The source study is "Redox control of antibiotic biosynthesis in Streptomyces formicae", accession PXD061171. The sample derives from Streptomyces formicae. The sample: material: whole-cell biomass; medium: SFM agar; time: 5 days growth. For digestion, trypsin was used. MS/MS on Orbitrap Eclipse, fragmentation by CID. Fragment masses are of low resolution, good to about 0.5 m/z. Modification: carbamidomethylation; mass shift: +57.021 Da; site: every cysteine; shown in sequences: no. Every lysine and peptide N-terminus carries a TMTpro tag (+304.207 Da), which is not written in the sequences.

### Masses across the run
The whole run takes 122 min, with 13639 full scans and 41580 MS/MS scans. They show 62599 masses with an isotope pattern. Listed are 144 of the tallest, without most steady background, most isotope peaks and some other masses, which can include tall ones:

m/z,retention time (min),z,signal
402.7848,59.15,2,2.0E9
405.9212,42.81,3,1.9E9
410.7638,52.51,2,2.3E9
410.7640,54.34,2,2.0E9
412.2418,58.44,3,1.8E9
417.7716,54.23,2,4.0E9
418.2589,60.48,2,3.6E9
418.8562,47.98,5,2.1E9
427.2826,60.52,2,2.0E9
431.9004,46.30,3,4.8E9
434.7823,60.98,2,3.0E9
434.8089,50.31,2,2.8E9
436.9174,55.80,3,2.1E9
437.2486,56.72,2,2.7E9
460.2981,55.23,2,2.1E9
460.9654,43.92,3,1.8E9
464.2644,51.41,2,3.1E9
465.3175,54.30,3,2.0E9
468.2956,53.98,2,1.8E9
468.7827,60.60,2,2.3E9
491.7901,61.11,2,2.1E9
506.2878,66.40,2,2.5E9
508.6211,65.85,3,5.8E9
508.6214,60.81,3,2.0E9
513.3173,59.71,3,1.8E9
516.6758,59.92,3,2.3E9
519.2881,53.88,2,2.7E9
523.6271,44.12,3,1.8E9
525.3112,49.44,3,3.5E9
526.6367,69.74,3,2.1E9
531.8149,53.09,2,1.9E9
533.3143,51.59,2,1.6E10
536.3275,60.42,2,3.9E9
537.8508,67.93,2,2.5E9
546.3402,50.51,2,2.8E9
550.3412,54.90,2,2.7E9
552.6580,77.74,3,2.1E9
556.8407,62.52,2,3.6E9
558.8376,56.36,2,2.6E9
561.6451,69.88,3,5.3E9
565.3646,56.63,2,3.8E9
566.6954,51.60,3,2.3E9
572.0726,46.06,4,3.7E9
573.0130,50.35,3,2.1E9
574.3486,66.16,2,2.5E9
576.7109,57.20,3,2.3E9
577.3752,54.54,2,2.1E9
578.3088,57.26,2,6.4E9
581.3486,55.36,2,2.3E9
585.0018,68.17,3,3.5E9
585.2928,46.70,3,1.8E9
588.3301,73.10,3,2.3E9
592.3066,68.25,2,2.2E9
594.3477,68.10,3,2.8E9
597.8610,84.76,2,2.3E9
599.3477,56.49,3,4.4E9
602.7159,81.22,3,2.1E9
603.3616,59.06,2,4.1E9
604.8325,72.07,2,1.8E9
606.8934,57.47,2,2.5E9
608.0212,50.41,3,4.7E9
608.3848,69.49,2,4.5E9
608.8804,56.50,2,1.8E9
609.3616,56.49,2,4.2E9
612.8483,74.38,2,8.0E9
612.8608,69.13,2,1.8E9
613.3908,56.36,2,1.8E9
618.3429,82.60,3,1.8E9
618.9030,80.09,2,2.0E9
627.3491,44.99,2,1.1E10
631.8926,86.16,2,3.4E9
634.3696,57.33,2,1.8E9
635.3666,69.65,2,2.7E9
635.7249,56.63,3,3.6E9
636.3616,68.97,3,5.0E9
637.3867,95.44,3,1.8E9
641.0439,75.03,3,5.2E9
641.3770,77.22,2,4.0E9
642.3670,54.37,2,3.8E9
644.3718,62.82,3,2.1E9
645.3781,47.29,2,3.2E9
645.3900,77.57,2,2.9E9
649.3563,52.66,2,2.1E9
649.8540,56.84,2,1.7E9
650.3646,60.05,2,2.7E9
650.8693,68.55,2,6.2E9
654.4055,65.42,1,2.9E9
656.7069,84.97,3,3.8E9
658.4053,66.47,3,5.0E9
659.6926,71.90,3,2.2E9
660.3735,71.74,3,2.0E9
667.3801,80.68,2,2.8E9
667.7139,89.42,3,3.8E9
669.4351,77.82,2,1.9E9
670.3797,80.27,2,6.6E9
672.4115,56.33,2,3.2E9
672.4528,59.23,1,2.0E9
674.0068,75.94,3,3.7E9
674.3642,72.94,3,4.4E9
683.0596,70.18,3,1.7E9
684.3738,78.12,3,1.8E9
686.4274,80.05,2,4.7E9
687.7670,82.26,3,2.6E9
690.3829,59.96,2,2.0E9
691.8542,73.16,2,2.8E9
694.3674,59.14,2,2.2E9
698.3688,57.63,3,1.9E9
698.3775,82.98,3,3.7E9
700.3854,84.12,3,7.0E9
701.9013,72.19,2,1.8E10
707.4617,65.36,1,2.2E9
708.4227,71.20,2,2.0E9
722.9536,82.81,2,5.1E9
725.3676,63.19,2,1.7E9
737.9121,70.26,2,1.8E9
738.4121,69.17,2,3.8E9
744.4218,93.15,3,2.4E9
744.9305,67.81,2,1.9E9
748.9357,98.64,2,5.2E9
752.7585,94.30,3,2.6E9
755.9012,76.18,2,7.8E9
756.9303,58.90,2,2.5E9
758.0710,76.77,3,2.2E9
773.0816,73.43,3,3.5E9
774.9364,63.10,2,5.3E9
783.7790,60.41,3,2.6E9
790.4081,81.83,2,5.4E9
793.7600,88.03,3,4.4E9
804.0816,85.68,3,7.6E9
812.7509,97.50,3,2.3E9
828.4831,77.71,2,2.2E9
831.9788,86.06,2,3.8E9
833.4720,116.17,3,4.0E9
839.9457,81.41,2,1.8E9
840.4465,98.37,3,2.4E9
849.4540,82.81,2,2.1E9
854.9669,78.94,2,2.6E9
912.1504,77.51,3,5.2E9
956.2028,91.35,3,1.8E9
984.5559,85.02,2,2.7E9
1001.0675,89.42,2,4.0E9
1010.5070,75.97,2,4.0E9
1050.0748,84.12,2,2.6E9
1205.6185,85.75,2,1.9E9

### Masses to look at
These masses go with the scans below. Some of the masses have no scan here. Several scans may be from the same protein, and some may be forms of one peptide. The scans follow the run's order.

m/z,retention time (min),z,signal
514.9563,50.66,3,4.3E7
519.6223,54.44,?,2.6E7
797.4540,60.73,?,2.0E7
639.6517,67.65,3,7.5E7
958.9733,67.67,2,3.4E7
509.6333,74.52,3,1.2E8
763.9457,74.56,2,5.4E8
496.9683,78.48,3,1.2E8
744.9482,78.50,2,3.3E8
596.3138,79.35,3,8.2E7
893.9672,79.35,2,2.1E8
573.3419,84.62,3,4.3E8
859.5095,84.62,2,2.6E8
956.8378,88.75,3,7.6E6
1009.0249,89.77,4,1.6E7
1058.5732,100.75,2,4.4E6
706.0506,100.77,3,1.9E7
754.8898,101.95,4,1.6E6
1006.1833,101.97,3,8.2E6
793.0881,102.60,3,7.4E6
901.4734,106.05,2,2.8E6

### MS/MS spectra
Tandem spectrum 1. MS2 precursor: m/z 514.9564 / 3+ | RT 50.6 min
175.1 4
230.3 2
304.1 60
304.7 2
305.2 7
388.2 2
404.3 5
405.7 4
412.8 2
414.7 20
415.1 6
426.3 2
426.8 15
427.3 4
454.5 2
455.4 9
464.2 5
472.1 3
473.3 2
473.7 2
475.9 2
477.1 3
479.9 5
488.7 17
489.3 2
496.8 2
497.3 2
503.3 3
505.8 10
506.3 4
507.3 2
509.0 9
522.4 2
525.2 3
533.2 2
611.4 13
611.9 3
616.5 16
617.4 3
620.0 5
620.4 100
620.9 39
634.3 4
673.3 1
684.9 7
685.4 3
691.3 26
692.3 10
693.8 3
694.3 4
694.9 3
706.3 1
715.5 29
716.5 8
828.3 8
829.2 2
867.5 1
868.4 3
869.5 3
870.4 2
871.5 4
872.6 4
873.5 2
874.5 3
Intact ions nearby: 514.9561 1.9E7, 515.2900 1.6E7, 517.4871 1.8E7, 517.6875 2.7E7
Rank 1: VLVVHGTNDER (99%)
From: AB hydrolase-1 domain-containing protein (KY5_5029c, A0A291QEV7)
Ions assigned:
175.1 4 y1
230.3 2 ?
304.1 60 y2
304.7 2 ?
305.2 7 ?
388.2 2 ?
404.3 5 b1
405.7 4 ?
412.8 2 ?
414.7 20 y7^2+
415.1 6 ?
426.3 2 ?
426.8 15 b5^2+
427.3 4 ?
454.5 2 ?
455.4 9 b6^2+ or y8-18^2+
464.2 5 y8^2+
472.1 3 ?
473.3 2 ?
473.7 2 ?
475.9 2 ?
477.1 3 ?
479.9 5 ?
488.7 17 ?
489.3 2 ?
496.8 2 ?
497.3 2 ?
503.3 3 ?
505.8 10 b7^2+
506.3 4 ?
507.3 2 ?
509.0 9 parent-18^3+
522.4 2 ?
525.2 3 ?
533.2 2 ?
611.4 13 b9-18^2+
611.9 3 ?
616.5 16 b3
617.4 3 b3 13C
620.0 5 ?
620.4 100 b9^2+
620.9 39 ?
634.3 4 y5
673.3 1 ?
684.9 7 b10^2+
685.4 3 ?
691.3 26 y6
692.3 10 y6 13C
693.8 3 ?
694.3 4 ?
694.9 3 ?
706.3 1 ?
715.5 29 b4
716.5 8 b4 13C
828.3 8 y7
829.2 2 y7 13C
867.5 1 ?
868.4 3 ?
869.5 3 ?
870.4 2 ?
871.5 4 ?
872.6 4 ?
873.5 2 ?
874.5 3 ?

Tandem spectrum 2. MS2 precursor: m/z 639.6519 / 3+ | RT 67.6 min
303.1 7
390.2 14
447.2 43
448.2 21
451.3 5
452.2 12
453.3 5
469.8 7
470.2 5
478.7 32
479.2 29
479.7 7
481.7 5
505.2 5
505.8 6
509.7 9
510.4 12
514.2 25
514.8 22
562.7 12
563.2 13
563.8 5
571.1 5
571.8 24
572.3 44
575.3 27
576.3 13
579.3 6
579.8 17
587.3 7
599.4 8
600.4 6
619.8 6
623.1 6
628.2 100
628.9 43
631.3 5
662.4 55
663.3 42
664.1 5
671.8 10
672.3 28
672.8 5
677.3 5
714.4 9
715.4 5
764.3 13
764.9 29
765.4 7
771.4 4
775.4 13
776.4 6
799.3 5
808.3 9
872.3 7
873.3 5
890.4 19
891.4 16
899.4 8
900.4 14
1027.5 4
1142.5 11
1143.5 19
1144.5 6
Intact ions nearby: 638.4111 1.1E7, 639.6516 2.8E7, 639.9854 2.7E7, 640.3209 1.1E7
Rank 1: FFDGQGADLSQGSQR (99%)
From: Mannose-1-phosphate guanylyltransferase / Phosphomannomutase (KY5_1117c, A0A291Q3S1)
Ions assigned:
303.1 7 y2
390.2 14 y3
447.2 43 y4
448.2 21 ?
451.3 5 ?
452.2 12 b1
453.3 5 b1 13C
469.8 7 ?
470.2 5 ?
478.7 32 b6^2+
479.2 29 ?
479.7 7 ?
481.7 5 ?
505.2 5 b7-18^2+
505.8 6 ?
509.7 9 y10^2+
510.4 12 ?
514.2 25 b7^2+
514.8 22 ?
562.7 12 b8-18^2+
563.2 13 ?
563.8 5 ?
571.1 5 ?
571.8 24 b8^2+
572.3 44 ?
575.3 27 y5
576.3 13 y5 13C
579.3 6 ?
579.8 17 ?
587.3 7 ?
599.4 8 b2
600.4 6 ?
619.8 6 ?
623.1 6 ?
628.2 100 b9^2+
628.9 43 ?
631.3 5 ?
662.4 55 y6
663.3 42 ?
664.1 5 ?
671.8 10 ?
672.3 28 b10^2+
672.8 5 ?
677.3 5 ?
714.4 9 b3
715.4 5 b3 13C
764.3 13 ?
764.9 29 b12^2+
765.4 7 ?
771.4 4 b4
775.4 13 y7
776.4 6 y7 13C
799.3 5 ?
808.3 9 b13^2+
872.3 7 ?
873.3 5 ?
890.4 19 y8
891.4 16 ?
899.4 8 b5
900.4 14 ?
1027.5 4 b7
1142.5 11 b8
1143.5 19 ?
1144.5 6 ?

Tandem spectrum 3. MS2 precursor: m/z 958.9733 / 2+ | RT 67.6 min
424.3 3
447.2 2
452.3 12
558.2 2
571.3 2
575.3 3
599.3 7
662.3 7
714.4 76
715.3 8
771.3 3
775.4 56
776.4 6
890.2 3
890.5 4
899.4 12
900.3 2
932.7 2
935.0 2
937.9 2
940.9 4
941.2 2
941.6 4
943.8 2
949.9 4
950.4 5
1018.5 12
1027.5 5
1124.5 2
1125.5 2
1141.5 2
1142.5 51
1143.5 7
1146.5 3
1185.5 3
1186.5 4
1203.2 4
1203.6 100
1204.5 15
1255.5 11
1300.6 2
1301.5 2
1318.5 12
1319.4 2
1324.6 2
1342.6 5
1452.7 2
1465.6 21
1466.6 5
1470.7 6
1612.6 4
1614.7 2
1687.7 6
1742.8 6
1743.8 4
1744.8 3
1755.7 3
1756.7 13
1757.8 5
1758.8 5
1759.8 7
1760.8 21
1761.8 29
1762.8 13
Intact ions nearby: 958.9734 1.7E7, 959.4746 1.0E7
The same neutral mass as scan 2, in a different charge state and at about the same time. Shared peaks include that scan's b5, b7, b8, y4, y5, y6, y7 and y8.
Rank 1: FFDGQGADLSQGSQR (99%)
From: Mannose-1-phosphate guanylyltransferase / Phosphomannomutase (KY5_1117c, A0A291Q3S1)
Ions assigned:
424.3 3 a1
447.2 2 y4
452.3 12 b1
558.2 2 y5-17
571.3 2 a2
575.3 3 y5
599.3 7 b2
662.3 7 y6
714.4 76 b3
715.3 8 b3 13C
771.3 3 b4
775.4 56 y7
776.4 6 y7 13C
890.2 3 ?
890.5 4 y8
899.4 12 b5
900.3 2 b5 13C
932.7 2 ?
935.0 2 ?
937.9 2 ?
940.9 4 ?
941.2 2 ?
941.6 4 ?
943.8 2 ?
949.9 4 parent-18^2+
950.4 5 ?
1018.5 12 y10
1027.5 5 b7
1124.5 2 b8-18
1125.5 2 ?
1141.5 2 ?
1142.5 51 b8
1143.5 7 b8 13C
1146.5 3 y11
1185.5 3 y12-18
1186.5 4 y12-17
1203.2 4 ?
1203.6 100 y12
1204.5 15 y12 13C
1255.5 11 b9
1300.6 2 y13-18
1301.5 2 ?
1318.5 12 y13
1319.4 2 y13 13C
1324.6 2 b10-18
1342.6 5 b10
1452.7 2 b11-18
1465.6 21 y14
1466.6 5 y14 13C
1470.7 6 b11
1612.6 4 ?
1614.7 2 b13
1687.7 6 ?
1742.8 6 b14
1743.8 4 b14 13C
1744.8 3 ?
1755.7 3 ?
1756.7 13 ?
1757.8 5 ?
1758.8 5 ?
1759.8 7 ?
1760.8 21 ?
1761.8 29 ?
1762.8 13 ?

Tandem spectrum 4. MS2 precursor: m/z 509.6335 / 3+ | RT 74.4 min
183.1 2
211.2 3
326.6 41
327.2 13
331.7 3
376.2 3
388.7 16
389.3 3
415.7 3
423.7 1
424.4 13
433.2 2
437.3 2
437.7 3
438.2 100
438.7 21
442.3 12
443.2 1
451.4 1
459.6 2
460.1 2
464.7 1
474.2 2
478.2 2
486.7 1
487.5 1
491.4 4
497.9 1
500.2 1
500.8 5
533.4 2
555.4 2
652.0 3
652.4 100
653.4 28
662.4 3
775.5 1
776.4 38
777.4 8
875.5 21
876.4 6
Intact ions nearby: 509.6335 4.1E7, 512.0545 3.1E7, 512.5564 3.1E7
Rank 1: DLENVPLPVAR (99%)
From: Mannose-1-phosphate guanylyltransferase / Phosphomannomutase (KY5_1117c, A0A291Q3S1)
Ions assigned:
183.1 2 ?
211.2 3 ?
326.6 41 y6^2+
327.2 13 ?
331.7 3 b3^2+
376.2 3 y7^2+
388.7 16 b4^2+
389.3 3 ?
415.7 3 ?
423.7 1 ?
424.4 13 y8-18^2+ or y4-18
433.2 2 ?
437.3 2 ?
437.7 3 ?
438.2 100 b5^2+
438.7 21 ?
442.3 12 y4
443.2 1 y4 13C
451.4 1 ?
459.6 2 ?
460.1 2 ?
464.7 1 ?
474.2 2 ?
478.2 2 ?
486.7 1 ?
487.5 1 ?
491.4 4 ?
497.9 1 ?
500.2 1 ?
500.8 5 ?
533.4 2 ?
555.4 2 y5
652.0 3 ?
652.4 100 y6
653.4 28 y6 13C
662.4 3 b3
775.5 1 ?
776.4 38 b4
777.4 8 b4 13C
875.5 21 b5
876.4 6 b5 13C

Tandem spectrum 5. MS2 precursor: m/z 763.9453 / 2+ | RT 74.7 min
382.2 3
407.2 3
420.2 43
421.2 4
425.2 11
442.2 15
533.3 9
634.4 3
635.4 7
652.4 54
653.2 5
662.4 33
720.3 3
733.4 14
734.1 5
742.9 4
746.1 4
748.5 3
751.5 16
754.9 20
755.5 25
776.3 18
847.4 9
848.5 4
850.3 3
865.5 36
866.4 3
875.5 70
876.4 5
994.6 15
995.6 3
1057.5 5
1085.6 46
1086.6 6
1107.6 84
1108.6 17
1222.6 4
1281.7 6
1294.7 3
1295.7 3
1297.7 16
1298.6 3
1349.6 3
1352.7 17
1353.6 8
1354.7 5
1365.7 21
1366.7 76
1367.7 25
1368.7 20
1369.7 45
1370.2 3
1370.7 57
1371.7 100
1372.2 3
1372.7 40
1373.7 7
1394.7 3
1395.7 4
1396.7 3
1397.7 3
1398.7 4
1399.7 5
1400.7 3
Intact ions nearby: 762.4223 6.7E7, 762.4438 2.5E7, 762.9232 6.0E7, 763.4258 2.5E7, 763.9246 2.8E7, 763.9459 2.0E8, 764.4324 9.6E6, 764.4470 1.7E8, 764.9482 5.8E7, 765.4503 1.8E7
Same neutral mass as scan 4, at another charge and at about the same time. Recurring here: that scan's b3, b4, b5, y4 and y6.
Rank 1: DLENVPLPVAR (99%)
From: Mannose-1-phosphate guanylyltransferase / Phosphomannomutase (KY5_1117c, A0A291Q3S1)
Ions assigned:
382.2 3 ?
407.2 3 ?
420.2 43 b1
421.2 4 b1 13C
425.2 11 y4-17
442.2 15 y4
533.3 9 b2
634.4 3 ?
635.4 7 y6-17
652.4 54 y6
653.2 5 ?
662.4 33 b3
720.3 3 ?
733.4 14 ?
734.1 5 ?
742.9 4 ?
746.1 4 ?
748.5 3 a4
751.5 16 y7
754.9 20 parent-18^2+
755.5 25 ?
776.3 18 b4
847.4 9 a5 or y8-18
848.5 4 ?
850.3 3 ?
865.5 36 y8
866.4 3 y8 13C
875.5 70 b5
876.4 5 b5 13C
994.6 15 y9
995.6 3 y9 13C
1057.5 5 ?
1085.6 46 b7
1086.6 6 b7 13C
1107.6 84 y10
1108.6 17 y10 13C
1222.6 4 ?
1281.7 6 b9
1294.7 3 ?
1295.7 3 ?
1297.7 16 ?
1298.6 3 ?
1349.6 3 ?
1352.7 17 b10
1353.6 8 b10 13C
1354.7 5 ?
1365.7 21 ?
1366.7 76 ?
1367.7 25 ?
1368.7 20 ?
1369.7 45 ?
1370.2 3 ?
1370.7 57 ?
1371.7 100 ?
1372.2 3 ?
1372.7 40 ?
1373.7 7 ?
1394.7 3 ?
1395.7 4 ?
1396.7 3 ?
1397.7 3 ?
1398.7 4 ?
1399.7 5 ?
1400.7 3 ?

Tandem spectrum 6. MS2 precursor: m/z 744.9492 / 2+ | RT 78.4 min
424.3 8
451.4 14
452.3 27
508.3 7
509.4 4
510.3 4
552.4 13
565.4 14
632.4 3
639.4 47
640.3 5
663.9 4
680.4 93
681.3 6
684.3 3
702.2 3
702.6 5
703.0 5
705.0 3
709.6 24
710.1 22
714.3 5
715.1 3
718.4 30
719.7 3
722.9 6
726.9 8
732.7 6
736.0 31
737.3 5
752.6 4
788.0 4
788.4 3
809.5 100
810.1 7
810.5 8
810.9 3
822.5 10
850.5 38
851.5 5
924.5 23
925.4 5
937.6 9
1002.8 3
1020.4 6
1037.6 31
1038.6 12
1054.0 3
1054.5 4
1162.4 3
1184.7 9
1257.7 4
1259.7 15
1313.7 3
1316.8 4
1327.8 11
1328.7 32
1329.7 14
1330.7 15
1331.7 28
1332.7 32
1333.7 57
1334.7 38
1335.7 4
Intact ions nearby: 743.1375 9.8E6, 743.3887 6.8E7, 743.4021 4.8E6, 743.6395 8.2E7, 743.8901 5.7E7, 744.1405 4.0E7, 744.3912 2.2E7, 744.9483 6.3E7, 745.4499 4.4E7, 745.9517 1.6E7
Rank 1: FLDGISTK (99%)
From: Molybdenum cofactor biosynthesis protein MoaD (KY5_3049c, A0A291Q997)
Ions assigned:
424.3 8 a1
451.4 14 y1
452.3 27 b1
508.3 7 ?
509.4 4 ?
510.3 4 ?
552.4 13 y2
565.4 14 b2
632.4 3 ?
639.4 47 y3
640.3 5 y3 13C
663.9 4 ?
680.4 93 b3
681.3 6 b3 13C
684.3 3 ?
702.2 3 ?
702.6 5 ?
703.0 5 ?
705.0 3 ?
709.6 24 ?
710.1 22 ?
714.3 5 ?
715.1 3 ?
718.4 30 ?
719.7 3 ?
722.9 6 ?
726.9 8 ?
732.7 6 ?
736.0 31 parent-18^2+
737.3 5 b4
752.6 4 y4
788.0 4 ?
788.4 3 ?
809.5 100 y5
810.1 7 ?
810.5 8 ?
810.9 3 ?
822.5 10 a5
850.5 38 b5
851.5 5 b5 13C
924.5 23 y6
925.4 5 y6 13C
937.6 9 b6
1002.8 3 ?
1020.4 6 ?
1037.6 31 y7
1038.6 12 ?
1054.0 3 ?
1054.5 4 ?
1162.4 3 ?
1184.7 9 ?
1257.7 4 ?
1259.7 15 ?
1313.7 3 ?
1316.8 4 ?
1327.8 11 ?
1328.7 32 ?
1329.7 14 ?
1330.7 15 ?
1331.7 28 ?
1332.7 32 ?
1333.7 57 ?
1334.7 38 ?
1335.7 4 ?

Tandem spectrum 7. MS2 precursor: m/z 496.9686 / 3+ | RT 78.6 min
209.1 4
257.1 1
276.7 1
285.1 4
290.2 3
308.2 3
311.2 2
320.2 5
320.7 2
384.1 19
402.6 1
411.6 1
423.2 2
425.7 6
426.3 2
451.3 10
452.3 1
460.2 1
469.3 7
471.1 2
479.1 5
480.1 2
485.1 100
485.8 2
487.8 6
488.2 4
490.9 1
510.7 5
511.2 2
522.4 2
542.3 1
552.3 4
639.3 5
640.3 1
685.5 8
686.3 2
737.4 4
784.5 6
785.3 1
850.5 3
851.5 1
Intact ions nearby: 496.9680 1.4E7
The same neutral mass as scan 6, in a different charge state and at about the same time. Shared peaks include that scan's b4, b5, y1, y2 and y3.
Rank 1: FLDGISTK (90%)
From: Molybdenum cofactor biosynthesis protein MoaD (KY5_3049c, A0A291Q997)
Ions assigned:
209.1 4 ?
257.1 1 ?
276.7 1 ?
285.1 4 ?
290.2 3 ?
308.2 3 ?
311.2 2 ?
320.2 5 y3^2+
320.7 2 ?
384.1 19 ?
402.6 1 ?
411.6 1 ?
423.2 2 ?
425.7 6 b5^2+
426.3 2 ?
451.3 10 y1
452.3 1 ?
460.2 1 ?
469.3 7 b6^2+
471.1 2 ?
479.1 5 ?
480.1 2 ?
485.1 100 ?
485.8 2 ?
487.8 6 ?
488.2 4 ?
490.9 1 ?
510.7 5 ?
511.2 2 ?
522.4 2 ?
542.3 1 ?
552.3 4 y2
639.3 5 y3
640.3 1 y3 13C
685.5 8 ?
686.3 2 ?
737.4 4 b4
784.5 6 ?
785.3 1 ?
850.5 3 b5
851.5 1 b5 13C

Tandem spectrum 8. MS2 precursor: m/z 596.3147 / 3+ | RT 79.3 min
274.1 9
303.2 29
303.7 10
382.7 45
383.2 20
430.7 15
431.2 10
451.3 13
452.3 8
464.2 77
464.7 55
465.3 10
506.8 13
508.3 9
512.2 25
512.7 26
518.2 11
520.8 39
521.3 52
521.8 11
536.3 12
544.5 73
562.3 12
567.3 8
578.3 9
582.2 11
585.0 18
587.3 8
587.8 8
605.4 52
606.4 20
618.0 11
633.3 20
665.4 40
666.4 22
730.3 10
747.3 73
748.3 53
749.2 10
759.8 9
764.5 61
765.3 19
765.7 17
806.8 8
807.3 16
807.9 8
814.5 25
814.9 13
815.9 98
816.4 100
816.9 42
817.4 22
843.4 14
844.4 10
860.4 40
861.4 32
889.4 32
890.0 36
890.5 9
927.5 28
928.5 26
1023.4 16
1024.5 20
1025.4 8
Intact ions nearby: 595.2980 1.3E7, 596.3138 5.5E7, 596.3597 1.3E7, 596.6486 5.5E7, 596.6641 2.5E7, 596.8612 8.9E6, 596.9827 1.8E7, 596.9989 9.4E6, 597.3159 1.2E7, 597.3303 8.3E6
Rank 1: FVNVYLNDEDVR (99%)
From: Molybdenum cofactor biosynthesis protein MoaD (KY5_3049c, A0A291Q997)
Ions assigned:
274.1 9 y2
303.2 29 ?
303.7 10 ?
382.7 45 ?
383.2 20 ?
430.7 15 y7^2+
431.2 10 ?
451.3 13 ?
452.3 8 ?
464.2 77 ?
464.7 55 ?
465.3 10 ?
506.8 13 ?
508.3 9 ?
512.2 25 ?
512.7 26 y8^2+
518.2 11 y4
520.8 39 ?
521.3 52 b6^2+
521.8 11 ?
536.3 12 ?
544.5 73 ?
562.3 12 ?
567.3 8 ?
578.3 9 ?
582.2 11 ?
585.0 18 ?
587.3 8 ?
587.8 8 ?
605.4 52 ?
606.4 20 ?
618.0 11 ?
633.3 20 y5
665.4 40 b3
666.4 22 b3 13C
730.3 10 y6-17
747.3 73 y6
748.3 53 ?
749.2 10 ?
759.8 9 ?
764.5 61 b4
765.3 19 b4 13C
765.7 17 ?
806.8 8 b11^2+
807.3 16 ?
807.9 8 ?
814.5 25 ?
814.9 13 ?
815.9 98 ?
816.4 100 ?
816.9 42 ?
817.4 22 ?
843.4 14 y7-17
844.4 10 ?
860.4 40 y7
861.4 32 ?
889.4 32 ?
890.0 36 ?
890.5 9 ?
927.5 28 b5
928.5 26 ?
1023.4 16 y8
1024.5 20 ?
1025.4 8 ?

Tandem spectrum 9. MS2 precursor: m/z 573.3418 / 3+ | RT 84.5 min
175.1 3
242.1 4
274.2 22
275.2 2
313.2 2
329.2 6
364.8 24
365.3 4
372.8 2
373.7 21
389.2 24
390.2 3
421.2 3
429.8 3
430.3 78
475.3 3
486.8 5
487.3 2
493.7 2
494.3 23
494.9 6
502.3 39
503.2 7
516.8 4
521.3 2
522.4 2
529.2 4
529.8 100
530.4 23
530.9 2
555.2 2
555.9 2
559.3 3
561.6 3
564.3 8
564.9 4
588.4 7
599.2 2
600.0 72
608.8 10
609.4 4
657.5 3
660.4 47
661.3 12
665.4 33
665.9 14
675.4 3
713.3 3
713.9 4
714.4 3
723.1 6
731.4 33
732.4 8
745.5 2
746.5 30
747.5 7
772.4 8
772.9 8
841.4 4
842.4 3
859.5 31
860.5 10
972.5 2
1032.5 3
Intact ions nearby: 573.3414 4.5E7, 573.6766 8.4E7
Rank 1: AVISALQASAIDVR (99%)
From: Mannose-1-phosphate guanylyltransferase / Phosphomannomutase (KY5_1117c, A0A291Q3S1)
Ions assigned:
175.1 3 y1
242.1 4 ?
274.2 22 y2
275.2 2 ?
313.2 2 ?
329.2 6 ?
364.8 24 ?
365.3 4 ?
372.8 2 ?
373.7 21 b5^2+
389.2 24 y3
390.2 3 y3 13C
421.2 3 ?
429.8 3 ?
430.3 78 y8^2+
475.3 3 b2
486.8 5 y9^2+
487.3 2 ?
493.7 2 ?
494.3 23 b7^2+
494.9 6 ?
502.3 39 y4
503.2 7 y4 13C
516.8 4 ?
521.3 2 ?
522.4 2 y10^2+
529.2 4 ?
529.8 100 b8^2+
530.4 23 ?
530.9 2 ?
555.2 2 ?
555.9 2 ?
559.3 3 ?
561.6 3 ?
564.3 8 b9-18^2+
564.9 4 ?
588.4 7 b3
599.2 2 ?
600.0 72 b10-18^2+
608.8 10 b10^2+
609.4 4 ?
657.5 3 b4-18
660.4 47 y6
661.3 12 y6 13C
665.4 33 b11^2+
665.9 14 ?
675.4 3 b4
713.3 3 y7-18
713.9 4 b12-18^2+
714.4 3 ?
723.1 6 b12^2+
731.4 33 y7
732.4 8 y7 13C
745.5 2 ?
746.5 30 b5
747.5 7 b5 13C
772.4 8 ?
772.9 8 b13^2+
841.4 4 ?
842.4 3 ?
859.5 31 b6 or y8
860.5 10 ?
972.5 2 y9
1032.5 3 ?

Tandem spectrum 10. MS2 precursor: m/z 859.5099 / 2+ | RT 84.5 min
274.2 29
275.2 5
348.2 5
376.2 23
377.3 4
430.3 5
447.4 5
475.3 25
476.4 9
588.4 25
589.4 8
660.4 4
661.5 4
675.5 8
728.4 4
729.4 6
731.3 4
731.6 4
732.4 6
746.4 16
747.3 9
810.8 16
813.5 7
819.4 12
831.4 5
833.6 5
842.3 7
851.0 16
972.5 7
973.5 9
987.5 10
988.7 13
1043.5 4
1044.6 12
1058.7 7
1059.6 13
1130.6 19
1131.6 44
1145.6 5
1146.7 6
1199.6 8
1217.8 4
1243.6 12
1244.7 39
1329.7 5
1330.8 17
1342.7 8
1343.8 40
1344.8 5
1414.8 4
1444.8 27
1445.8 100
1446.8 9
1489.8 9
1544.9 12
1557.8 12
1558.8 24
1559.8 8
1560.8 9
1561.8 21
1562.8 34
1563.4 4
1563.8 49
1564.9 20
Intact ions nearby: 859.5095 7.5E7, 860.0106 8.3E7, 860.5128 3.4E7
The same neutral mass as scan 9, at another charge and at about the same time. The peaks in common include scan 9's b3, b4, b5, y2, y6, y7, y8^2+ and y9.
Rank 1: AVISALQASAIDVR (99%)
From: Mannose-1-phosphate guanylyltransferase / Phosphomannomutase (KY5_1117c, A0A291Q3S1)
Ions assigned:
274.2 29 y2
275.2 5 ?
348.2 5 a1
376.2 23 b1
377.3 4 b1 13C
430.3 5 y8^2+
447.4 5 a2
475.3 25 b2
476.4 9 b2 13C
588.4 25 b3
589.4 8 b3 13C
660.4 4 y6
661.5 4 ?
675.5 8 b4
728.4 4 b5-18
729.4 6 b5-17
731.3 4 y7
731.6 4 ?
732.4 6 ?
746.4 16 b5
747.3 9 b5 13C
810.8 16 ?
813.5 7 ?
819.4 12 ?
831.4 5 a6
833.6 5 ?
842.3 7 y8-17
851.0 16 ?
972.5 7 y9
973.5 9 ?
987.5 10 b7
988.7 13 ?
1043.5 4 y10
1044.6 12 ?
1058.7 7 b8
1059.6 13 ?
1130.6 19 y11
1131.6 44 ?
1145.6 5 b9
1146.7 6 ?
1199.6 8 b10-17
1217.8 4 ?
1243.6 12 y12
1244.7 39 ?
1329.7 5 b11
1330.8 17 ?
1342.7 8 y13
1343.8 40 ?
1344.8 5 ?
1414.8 4 ?
1444.8 27 b12
1445.8 100 ?
1446.8 9 ?
1489.8 9 ?
1544.9 12 ?
1557.8 12 ?
1558.8 24 ?
1559.8 8 ?
1560.8 9 ?
1561.8 21 ?
1562.8 34 ?
1563.4 4 ?
1563.8 49 ?
1564.9 20 ?

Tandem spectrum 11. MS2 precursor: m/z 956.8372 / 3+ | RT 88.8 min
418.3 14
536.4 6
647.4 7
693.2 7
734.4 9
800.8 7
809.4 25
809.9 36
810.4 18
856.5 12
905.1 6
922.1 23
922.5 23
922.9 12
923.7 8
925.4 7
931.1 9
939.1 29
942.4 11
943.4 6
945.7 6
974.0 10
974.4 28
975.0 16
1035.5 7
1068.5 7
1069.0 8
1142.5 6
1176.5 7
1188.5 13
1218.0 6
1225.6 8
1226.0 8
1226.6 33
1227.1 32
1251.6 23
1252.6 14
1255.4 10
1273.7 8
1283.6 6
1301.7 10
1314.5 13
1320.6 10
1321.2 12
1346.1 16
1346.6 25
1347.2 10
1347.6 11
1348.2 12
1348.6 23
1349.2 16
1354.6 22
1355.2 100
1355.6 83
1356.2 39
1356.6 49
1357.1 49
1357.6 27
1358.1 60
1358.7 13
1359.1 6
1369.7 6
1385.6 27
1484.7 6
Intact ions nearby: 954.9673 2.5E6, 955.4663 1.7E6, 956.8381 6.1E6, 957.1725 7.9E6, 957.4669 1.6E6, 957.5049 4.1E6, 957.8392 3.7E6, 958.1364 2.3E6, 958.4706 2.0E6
Rank 1: LTQCDLTDSIVLTNTRPGFAWR (90%)
From: B12-binding domain-containing protein (KY5_0358, A0A291Q1K8)
Ions assigned:
418.3 14 b1
536.4 6 ?
647.4 7 b3
693.2 7 ?
734.4 9 ?
800.8 7 ?
809.4 25 ?
809.9 36 y14^2+
810.4 18 ?
856.5 12 ?
905.1 6 ?
922.1 23 ?
922.5 23 b5
922.9 12 ?
923.7 8 ?
925.4 7 ?
931.1 9 b14-18^2+
939.1 29 ?
942.4 11 ?
943.4 6 ?
945.7 6 ?
974.0 10 ?
974.4 28 y17^2+
975.0 16 ?
1035.5 7 b6
1068.5 7 ?
1069.0 8 b16^2+
1142.5 6 ?
1176.5 7 ?
1188.5 13 y10-17
1218.0 6 ?
1225.6 8 ?
1226.0 8 ?
1226.6 33 y21^2+
1227.1 32 ?
1251.6 23 b8
1252.6 14 b8 13C
1255.4 10 ?
1273.7 8 ?
1283.6 6 ?
1301.7 10 y11-17
1314.5 13 ?
1320.6 10 b9-18
1321.2 12 ?
1346.1 16 ?
1346.6 25 ?
1347.2 10 ?
1347.6 11 ?
1348.2 12 b21^2+
1348.6 23 ?
1349.2 16 ?
1354.6 22 ?
1355.2 100 ?
1355.6 83 ?
1356.2 39 ?
1356.6 49 ?
1357.1 49 ?
1357.6 27 ?
1358.1 60 ?
1358.7 13 ?
1359.1 6 ?
1369.7 6 ?
1385.6 27 ?
1484.7 6 ?

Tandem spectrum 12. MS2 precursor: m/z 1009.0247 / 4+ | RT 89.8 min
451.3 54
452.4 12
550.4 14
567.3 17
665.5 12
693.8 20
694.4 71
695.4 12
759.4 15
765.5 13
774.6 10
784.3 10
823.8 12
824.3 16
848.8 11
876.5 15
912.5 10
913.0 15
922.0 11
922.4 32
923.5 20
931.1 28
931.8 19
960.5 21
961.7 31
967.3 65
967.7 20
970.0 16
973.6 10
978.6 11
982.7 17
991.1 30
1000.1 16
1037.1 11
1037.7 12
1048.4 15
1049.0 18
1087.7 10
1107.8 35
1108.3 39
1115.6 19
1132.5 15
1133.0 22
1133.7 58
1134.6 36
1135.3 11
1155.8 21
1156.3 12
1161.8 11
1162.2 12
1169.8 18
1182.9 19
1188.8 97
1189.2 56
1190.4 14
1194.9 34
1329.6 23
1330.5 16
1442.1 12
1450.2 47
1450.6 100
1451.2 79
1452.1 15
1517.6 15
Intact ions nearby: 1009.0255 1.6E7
Rank 1: NYFGDGEELGMELTYANEEKPLGTAGSVK via the M+1 peak (90%)
From: Mannose-1-phosphate guanylyltransferase / Phosphomannomutase (KY5_1117c, A0A291Q3S1)
Ions assigned:
451.3 54 y1
452.4 12 y1 13C
550.4 14 y2
567.3 17 y9^2+
665.5 12 ?
693.8 20 ?
694.4 71 y4
695.4 12 y4 13C
759.4 15 ?
765.5 13 y5
774.6 10 ?
784.3 10 ?
823.8 12 ?
824.3 16 ?
848.8 11 ?
876.5 15 ?
912.5 10 ?
913.0 15 ?
922.0 11 b14-18^2+
922.4 32 ?
923.5 20 ?
931.1 28 b14^2+
931.8 19 ?
960.5 21 ?
961.7 31 ?
967.3 65 ?
967.7 20 ?
970.0 16 ?
973.6 10 ?
978.6 11 ?
982.7 17 y22^3+
991.1 30 ?
1000.1 16 ?
1037.1 11 ?
1037.7 12 ?
1048.4 15 b16^2+
1049.0 18 ?
1087.7 10 ?
1107.8 35 ?
1108.3 39 ?
1115.6 19 y9-18
1132.5 15 ?
1133.0 22 ?
1133.7 58 y9
1134.6 36 y9 13C
1135.3 11 ?
1155.8 21 ?
1156.3 12 ?
1161.8 11 ?
1162.2 12 ?
1169.8 18 b18^2+
1182.9 19 ?
1188.8 97 ?
1189.2 56 ?
1190.4 14 ?
1194.9 34 ?
1329.6 23 b9
1330.5 16 b9 13C
1442.1 12 ?
1450.2 47 ?
1450.6 100 b20^2+
1451.2 79 ?
1452.1 15 ?
1517.6 15 b11

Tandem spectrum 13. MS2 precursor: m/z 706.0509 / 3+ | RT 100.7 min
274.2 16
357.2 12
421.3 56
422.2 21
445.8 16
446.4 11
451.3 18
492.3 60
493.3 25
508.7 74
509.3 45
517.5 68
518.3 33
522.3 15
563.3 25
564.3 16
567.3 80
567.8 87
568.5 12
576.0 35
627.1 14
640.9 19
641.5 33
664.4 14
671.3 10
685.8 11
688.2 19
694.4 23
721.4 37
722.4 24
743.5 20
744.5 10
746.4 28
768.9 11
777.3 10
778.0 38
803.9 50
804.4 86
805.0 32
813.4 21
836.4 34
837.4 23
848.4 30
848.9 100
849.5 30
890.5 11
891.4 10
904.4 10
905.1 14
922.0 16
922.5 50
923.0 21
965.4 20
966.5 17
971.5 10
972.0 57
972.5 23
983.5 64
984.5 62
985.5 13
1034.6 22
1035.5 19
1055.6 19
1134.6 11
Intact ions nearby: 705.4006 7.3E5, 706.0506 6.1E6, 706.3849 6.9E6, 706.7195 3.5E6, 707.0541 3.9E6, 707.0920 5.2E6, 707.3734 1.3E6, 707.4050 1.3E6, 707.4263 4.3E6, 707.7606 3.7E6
Rank 1: IVPEFSGVFDGTAAFVR (99%)
From: Mannose-1-phosphate guanylyltransferase / Phosphomannomutase (KY5_1117c, A0A291Q3S1)
Ions assigned:
274.2 16 y2
357.2 12 ?
421.3 56 y3
422.2 21 y3 13C
445.8 16 ?
446.4 11 ?
451.3 18 ?
492.3 60 y4
493.3 25 y4 13C
508.7 74 ?
509.3 45 ?
517.5 68 b2
518.3 33 ?
522.3 15 ?
563.3 25 y5
564.3 16 ?
567.3 80 b8^2+
567.8 87 ?
568.5 12 ?
576.0 35 ?
627.1 14 ?
640.9 19 b9^2+
641.5 33 ?
664.4 14 y6
671.3 10 ?
685.8 11 ?
688.2 19 ?
694.4 23 ?
721.4 37 y7
722.4 24 ?
743.5 20 b4
744.5 10 b4 13C
746.4 28 ?
768.9 11 ?
777.3 10 b12^2+
778.0 38 ?
803.9 50 b13-18^2+
804.4 86 ?
805.0 32 ?
813.4 21 b13^2+
836.4 34 y8
837.4 23 y8 13C
848.4 30 ?
848.9 100 b14^2+
849.5 30 ?
890.5 11 b5
891.4 10 ?
904.4 10 ?
905.1 14 ?
922.0 16 ?
922.5 50 b15^2+
923.0 21 ?
965.4 20 ?
966.5 17 ?
971.5 10 ?
972.0 57 b16^2+
972.5 23 ?
983.5 64 y9
984.5 62 ?
985.5 13 ?
1034.6 22 b7
1035.5 19 b7 13C
1055.6 19 ?
1134.6 11 ?

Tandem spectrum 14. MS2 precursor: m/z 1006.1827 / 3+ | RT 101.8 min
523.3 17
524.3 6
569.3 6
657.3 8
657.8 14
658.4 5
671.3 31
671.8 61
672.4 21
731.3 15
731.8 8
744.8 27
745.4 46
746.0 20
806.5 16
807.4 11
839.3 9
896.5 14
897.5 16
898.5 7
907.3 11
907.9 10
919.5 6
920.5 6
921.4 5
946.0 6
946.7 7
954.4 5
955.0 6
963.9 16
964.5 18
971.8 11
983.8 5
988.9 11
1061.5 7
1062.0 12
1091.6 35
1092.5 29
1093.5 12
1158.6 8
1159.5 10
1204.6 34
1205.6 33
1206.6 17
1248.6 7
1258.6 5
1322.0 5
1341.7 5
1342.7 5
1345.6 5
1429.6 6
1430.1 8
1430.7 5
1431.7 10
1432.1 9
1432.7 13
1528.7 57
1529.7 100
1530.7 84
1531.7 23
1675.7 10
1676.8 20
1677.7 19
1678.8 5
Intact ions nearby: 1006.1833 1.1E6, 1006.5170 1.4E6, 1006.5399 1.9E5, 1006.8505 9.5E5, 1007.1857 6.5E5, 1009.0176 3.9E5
Rank 1: AFPGEIGDLHFPSSVFDSYTGSLLR (90%)
From: Mannose-1-phosphate guanylyltransferase / Phosphomannomutase (KY5_1117c, A0A291Q3S1)
Ions assigned:
523.3 17 b2
524.3 6 b2 13C
569.3 6 ?
657.3 8 ?
657.8 14 ?
658.4 5 ?
671.3 31 ?
671.8 61 b10^2+
672.4 21 ?
731.3 15 ?
731.8 8 ?
744.8 27 ?
745.4 46 b11^2+
746.0 20 ?
806.5 16 b5
807.4 11 ?
839.3 9 ?
896.5 14 y8
897.5 16 ?
898.5 7 ?
907.3 11 y16^2+
907.9 10 ?
919.5 6 b6
920.5 6 ?
921.4 5 ?
946.0 6 ?
946.7 7 ?
954.4 5 ?
955.0 6 ?
963.9 16 y17^2+
964.5 18 ?
971.8 11 ?
983.8 5 ?
988.9 11 ?
1061.5 7 ?
1062.0 12 ?
1091.6 35 b8
1092.5 29 b8 13C
1093.5 12 ?
1158.6 8 y10
1159.5 10 ?
1204.6 34 b9
1205.6 33 ?
1206.6 17 ?
1248.6 7 ?
1258.6 5 ?
1322.0 5 ?
1341.7 5 b10
1342.7 5 b10 13C
1345.6 5 ?
1429.6 6 ?
1430.1 8 ?
1430.7 5 ?
1431.7 10 y13
1432.1 9 ?
1432.7 13 ?
1528.7 57 y14
1529.7 100 ?
1530.7 84 ?
1531.7 23 ?
1675.7 10 y15
1676.8 20 ?
1677.7 19 ?
1678.8 5 ?

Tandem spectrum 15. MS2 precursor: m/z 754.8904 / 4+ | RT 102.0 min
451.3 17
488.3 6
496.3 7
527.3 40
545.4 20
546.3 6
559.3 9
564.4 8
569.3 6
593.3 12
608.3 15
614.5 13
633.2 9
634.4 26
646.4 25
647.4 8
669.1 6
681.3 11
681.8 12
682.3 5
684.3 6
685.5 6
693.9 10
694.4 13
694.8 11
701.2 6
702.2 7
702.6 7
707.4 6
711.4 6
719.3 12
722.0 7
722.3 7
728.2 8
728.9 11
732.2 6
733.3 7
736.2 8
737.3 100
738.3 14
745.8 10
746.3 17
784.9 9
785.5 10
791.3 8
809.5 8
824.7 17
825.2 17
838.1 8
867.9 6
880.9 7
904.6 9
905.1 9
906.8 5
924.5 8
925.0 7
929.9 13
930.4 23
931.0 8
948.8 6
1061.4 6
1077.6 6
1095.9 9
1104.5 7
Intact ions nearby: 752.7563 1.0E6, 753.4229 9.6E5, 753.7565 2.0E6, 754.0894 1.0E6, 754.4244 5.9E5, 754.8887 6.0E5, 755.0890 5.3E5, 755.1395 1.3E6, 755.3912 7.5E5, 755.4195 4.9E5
Rank 1: AFPGEIGDLHFPSSVFDSYTGSLLR (90%)
From: Mannose-1-phosphate guanylyltransferase / Phosphomannomutase (KY5_1117c, A0A291Q3S1)
Ions assigned:
451.3 17 ?
488.3 6 y4
496.3 7 ?
527.3 40 y5-18
545.4 20 y5
546.3 6 y5 13C
559.3 9 ?
564.4 8 ?
569.3 6 ?
593.3 12 ?
608.3 15 ?
614.5 13 ?
633.2 9 ?
634.4 26 ?
646.4 25 y6
647.4 8 y6 13C
669.1 6 ?
681.3 11 y18^3+
681.8 12 ?
682.3 5 ?
684.3 6 ?
685.5 6 ?
693.9 10 ?
694.4 13 ?
694.8 11 ?
701.2 6 ?
702.2 7 ?
702.6 7 ?
707.4 6 ?
711.4 6 ?
719.3 12 ?
722.0 7 ?
722.3 7 ?
728.2 8 ?
728.9 11 ?
732.2 6 ?
733.3 7 ?
736.2 8 ?
737.3 100 ?
738.3 14 ?
745.8 10 ?
746.3 17 ?
784.9 9 ?
785.5 10 ?
791.3 8 ?
809.5 8 y7
824.7 17 ?
825.2 17 ?
838.1 8 ?
867.9 6 ?
880.9 7 ?
904.6 9 ?
905.1 9 ?
906.8 5 ?
924.5 8 ?
925.0 7 ?
929.9 13 ?
930.4 23 b15^2+
931.0 8 ?
948.8 6 ?
1061.4 6 ?
1077.6 6 ?
1095.9 9 ?
1104.5 7 b18^2+

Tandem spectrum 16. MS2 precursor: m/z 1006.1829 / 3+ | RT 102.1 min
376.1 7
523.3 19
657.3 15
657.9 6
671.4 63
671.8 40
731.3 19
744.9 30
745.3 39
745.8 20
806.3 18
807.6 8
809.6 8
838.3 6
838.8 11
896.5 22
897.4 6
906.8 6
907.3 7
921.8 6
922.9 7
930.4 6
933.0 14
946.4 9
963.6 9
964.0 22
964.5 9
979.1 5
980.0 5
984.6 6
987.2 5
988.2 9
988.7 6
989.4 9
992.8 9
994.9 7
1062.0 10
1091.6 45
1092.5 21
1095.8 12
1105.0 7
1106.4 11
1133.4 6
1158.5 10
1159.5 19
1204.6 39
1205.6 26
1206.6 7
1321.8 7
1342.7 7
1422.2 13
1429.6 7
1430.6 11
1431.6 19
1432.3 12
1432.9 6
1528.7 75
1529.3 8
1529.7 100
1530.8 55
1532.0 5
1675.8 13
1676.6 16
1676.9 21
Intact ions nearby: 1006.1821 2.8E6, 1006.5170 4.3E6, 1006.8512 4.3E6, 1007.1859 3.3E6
Same precursor as scan 14 and at about the same time. Shared peaks include that scan's b11^2+, y8, y10, y13, y14, y15, y16^2+ and y17^2+.
Rank 1: AFPGEIGDLHFPSSVFDSYTGSLLR (99%)
From: Mannose-1-phosphate guanylyltransferase / Phosphomannomutase (KY5_1117c, A0A291Q3S1)
Ions assigned:
376.1 7 b1
523.3 19 b2
657.3 15 ?
657.9 6 ?
671.4 63 b10^2+
671.8 40 ?
731.3 19 ?
744.9 30 ?
745.3 39 b11^2+
745.8 20 ?
806.3 18 b5
807.6 8 ?
809.6 8 ?
838.3 6 ?
838.8 11 y15^2+
896.5 22 y8
897.4 6 y8 13C
906.8 6 y16^2+
907.3 7 ?
921.8 6 ?
922.9 7 ?
930.4 6 b15^2+
933.0 14 ?
946.4 9 ?
963.6 9 ?
964.0 22 y17^2+
964.5 9 ?
979.1 5 ?
980.0 5 ?
984.6 6 ?
987.2 5 ?
988.2 9 ?
988.7 6 ?
989.4 9 ?
992.8 9 ?
994.9 7 ?
1062.0 10 ?
1091.6 45 b8
1092.5 21 b8 13C
1095.8 12 ?
1105.0 7 b18^2+
1106.4 11 y20^2+
1133.4 6 ?
1158.5 10 y10
1159.5 19 ?
1204.6 39 b9
1205.6 26 b9 13C
1206.6 7 ?
1321.8 7 ?
1342.7 7 ?
1422.2 13 b24^2+
1429.6 7 ?
1430.6 11 ?
1431.6 19 y13
1432.3 12 ?
1432.9 6 ?
1528.7 75 y14
1529.3 8 ?
1529.7 100 ?
1530.8 55 ?
1532.0 5 ?
1675.8 13 y15
1676.6 16 y15 13C
1676.9 21 ?

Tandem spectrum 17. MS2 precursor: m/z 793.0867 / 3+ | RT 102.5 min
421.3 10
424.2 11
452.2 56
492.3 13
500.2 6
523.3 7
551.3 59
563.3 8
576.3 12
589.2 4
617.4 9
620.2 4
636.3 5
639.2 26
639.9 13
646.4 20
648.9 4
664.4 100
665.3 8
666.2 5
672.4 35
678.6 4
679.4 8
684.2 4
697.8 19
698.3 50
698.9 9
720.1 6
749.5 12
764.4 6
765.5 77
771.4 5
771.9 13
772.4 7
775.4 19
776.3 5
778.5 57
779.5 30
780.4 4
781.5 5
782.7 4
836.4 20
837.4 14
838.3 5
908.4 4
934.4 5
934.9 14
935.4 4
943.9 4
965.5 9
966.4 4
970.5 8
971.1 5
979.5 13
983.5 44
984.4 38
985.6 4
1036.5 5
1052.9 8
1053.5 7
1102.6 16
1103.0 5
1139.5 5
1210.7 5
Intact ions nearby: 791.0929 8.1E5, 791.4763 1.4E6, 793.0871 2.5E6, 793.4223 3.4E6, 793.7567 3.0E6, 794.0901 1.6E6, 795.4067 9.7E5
Relative to scan 13, the neutral mass is about 261.11 Da heavier. The peaks in common include scan 13's y3, y5, y6, y8 and y9. Moved by the same mass, divided by the ion's charge: scan 13's b2 to 778.5 (b5 here), b8^2+ to 698.3 (b11^2+ here), b9^2+ to 771.9 (b12^2+ here), b14^2+ to 979.5 (b17^2+ here).
Rank 1: GGFIVPEFSGVFDGTAAFVR (90%)
From: Mannose-1-phosphate guanylyltransferase / Phosphomannomutase (KY5_1117c, A0A291Q3S1)
Ions assigned:
421.3 10 y3
424.2 11 ?
452.2 56 ?
492.3 13 y4 or y9^2+
500.2 6 ?
523.3 7 ?
551.3 59 ?
563.3 8 y5
576.3 12 b8^2+
589.2 4 ?
617.4 9 ?
620.2 4 ?
636.3 5 ?
639.2 26 b10-18^2+
639.9 13 ?
646.4 20 y6-18
648.9 4 ?
664.4 100 y6
665.3 8 y6 13C
666.2 5 ?
672.4 35 ?
678.6 4 ?
679.4 8 b4
684.2 4 ?
697.8 19 ?
698.3 50 b11^2+
698.9 9 ?
720.1 6 ?
749.5 12 ?
764.4 6 ?
765.5 77 ?
771.4 5 ?
771.9 13 b12^2+
772.4 7 ?
775.4 19 ?
776.3 5 ?
778.5 57 b5
779.5 30 b5 13C
780.4 4 ?
781.5 5 ?
782.7 4 ?
836.4 20 y8
837.4 14 ?
838.3 5 ?
908.4 4 ?
934.4 5 ?
934.9 14 ?
935.4 4 ?
943.9 4 ?
965.5 9 y9-18
966.4 4 ?
970.5 8 ?
971.1 5 ?
979.5 13 b17^2+
983.5 44 y9
984.4 38 ?
985.6 4 ?
1036.5 5 ?
1052.9 8 ?
1053.5 7 ?
1102.6 16 ?
1103.0 5 ?
1139.5 5 y11
1210.7 5 a9

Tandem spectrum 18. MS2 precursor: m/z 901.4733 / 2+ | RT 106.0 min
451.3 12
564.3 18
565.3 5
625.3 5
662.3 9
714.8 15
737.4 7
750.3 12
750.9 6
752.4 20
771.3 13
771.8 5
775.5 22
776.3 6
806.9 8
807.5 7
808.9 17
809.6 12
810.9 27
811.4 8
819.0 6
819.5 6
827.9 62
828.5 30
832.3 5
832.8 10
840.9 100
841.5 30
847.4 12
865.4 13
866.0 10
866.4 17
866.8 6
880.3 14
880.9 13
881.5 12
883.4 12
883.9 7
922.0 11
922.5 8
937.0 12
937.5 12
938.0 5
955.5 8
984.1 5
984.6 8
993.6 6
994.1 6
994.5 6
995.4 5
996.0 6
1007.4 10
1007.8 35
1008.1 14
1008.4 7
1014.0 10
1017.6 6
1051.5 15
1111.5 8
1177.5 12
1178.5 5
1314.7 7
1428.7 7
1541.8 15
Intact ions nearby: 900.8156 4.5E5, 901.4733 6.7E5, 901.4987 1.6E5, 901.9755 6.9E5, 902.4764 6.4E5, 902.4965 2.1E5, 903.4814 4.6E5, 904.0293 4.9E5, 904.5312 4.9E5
Rank 1: none found

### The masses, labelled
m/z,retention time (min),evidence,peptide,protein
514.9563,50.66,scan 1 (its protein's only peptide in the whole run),VLVVHGTNDER,AB hydrolase-1 domain-containing protein (A0A291QEV7) (rests on one peptide)
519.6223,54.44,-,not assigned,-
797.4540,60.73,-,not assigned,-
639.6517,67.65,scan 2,FFDGQGADLSQGSQR,Mannose-1-phosphate guanylyltransferase / Phosphomannomutase (A0A291Q3S1)
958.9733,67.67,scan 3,FFDGQGADLSQGSQR,Mannose-1-phosphate guanylyltransferase / Phosphomannomutase (A0A291Q3S1)
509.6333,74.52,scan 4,DLENVPLPVAR,Mannose-1-phosphate guanylyltransferase / Phosphomannomutase (A0A291Q3S1)
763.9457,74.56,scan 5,DLENVPLPVAR,Mannose-1-phosphate guanylyltransferase / Phosphomannomutase (A0A291Q3S1)
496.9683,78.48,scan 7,FLDGISTK,Molybdenum cofactor biosynthesis protein MoaD (A0A291Q997)
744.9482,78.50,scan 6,FLDGISTK,Molybdenum cofactor biosynthesis protein MoaD (A0A291Q997)
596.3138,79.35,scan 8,FVNVYLNDEDVR,Molybdenum cofactor biosynthesis protein MoaD (A0A291Q997)
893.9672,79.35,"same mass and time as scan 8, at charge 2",FVNVYLNDEDVR,Molybdenum cofactor biosynthesis protein MoaD (A0A291Q997)
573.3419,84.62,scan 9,AVISALQASAIDVR,Mannose-1-phosphate guanylyltransferase / Phosphomannomutase (A0A291Q3S1)
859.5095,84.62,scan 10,AVISALQASAIDVR,Mannose-1-phosphate guanylyltransferase / Phosphomannomutase (A0A291Q3S1)
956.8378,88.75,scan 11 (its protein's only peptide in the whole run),LTQCDLTDSIVLTNTRPGFAWR,B12-binding domain-containing protein (A0A291Q1K8) (rests on one peptide)
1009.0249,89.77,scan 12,NYFGDGEELGMELTYANEEKPLGTAGSVK via the M+1 peak,Mannose-1-phosphate guanylyltransferase / Phosphomannomutase (A0A291Q3S1)
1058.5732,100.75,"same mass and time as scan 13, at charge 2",IVPEFSGVFDGTAAFVR,Mannose-1-phosphate guanylyltransferase / Phosphomannomutase (A0A291Q3S1)
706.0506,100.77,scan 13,IVPEFSGVFDGTAAFVR,Mannose-1-phosphate guanylyltransferase / Phosphomannomutase (A0A291Q3S1)
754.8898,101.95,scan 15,AFPGEIGDLHFPSSVFDSYTGSLLR,Mannose-1-phosphate guanylyltransferase / Phosphomannomutase (A0A291Q3S1)
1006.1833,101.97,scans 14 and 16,AFPGEIGDLHFPSSVFDSYTGSLLR,Mannose-1-phosphate guanylyltransferase / Phosphomannomutase (A0A291Q3S1)
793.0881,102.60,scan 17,GGFIVPEFSGVFDGTAAFVR,Mannose-1-phosphate guanylyltransferase / Phosphomannomutase (A0A291Q3S1)
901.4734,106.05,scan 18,not assigned,-

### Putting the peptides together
- Scans 2, 3, 4, 5, 9, 10, 12, 13, 14, 15, 16 and 17: 7 peptides of Mannose-1-phosphate guanylyltransferase / Phosphomannomutase (KY5_1117c, A0A291Q3S1). These scans cover residues 62-90, 436-460, 487-501, 515-539 and 705-724 of its 831 residues.
- Scans 6, 7 and 8: 2 peptides of Molybdenum cofactor biosynthesis protein MoaD (KY5_3049c, A0A291Q997). These scans cover residues 55-74 of its 92 residues.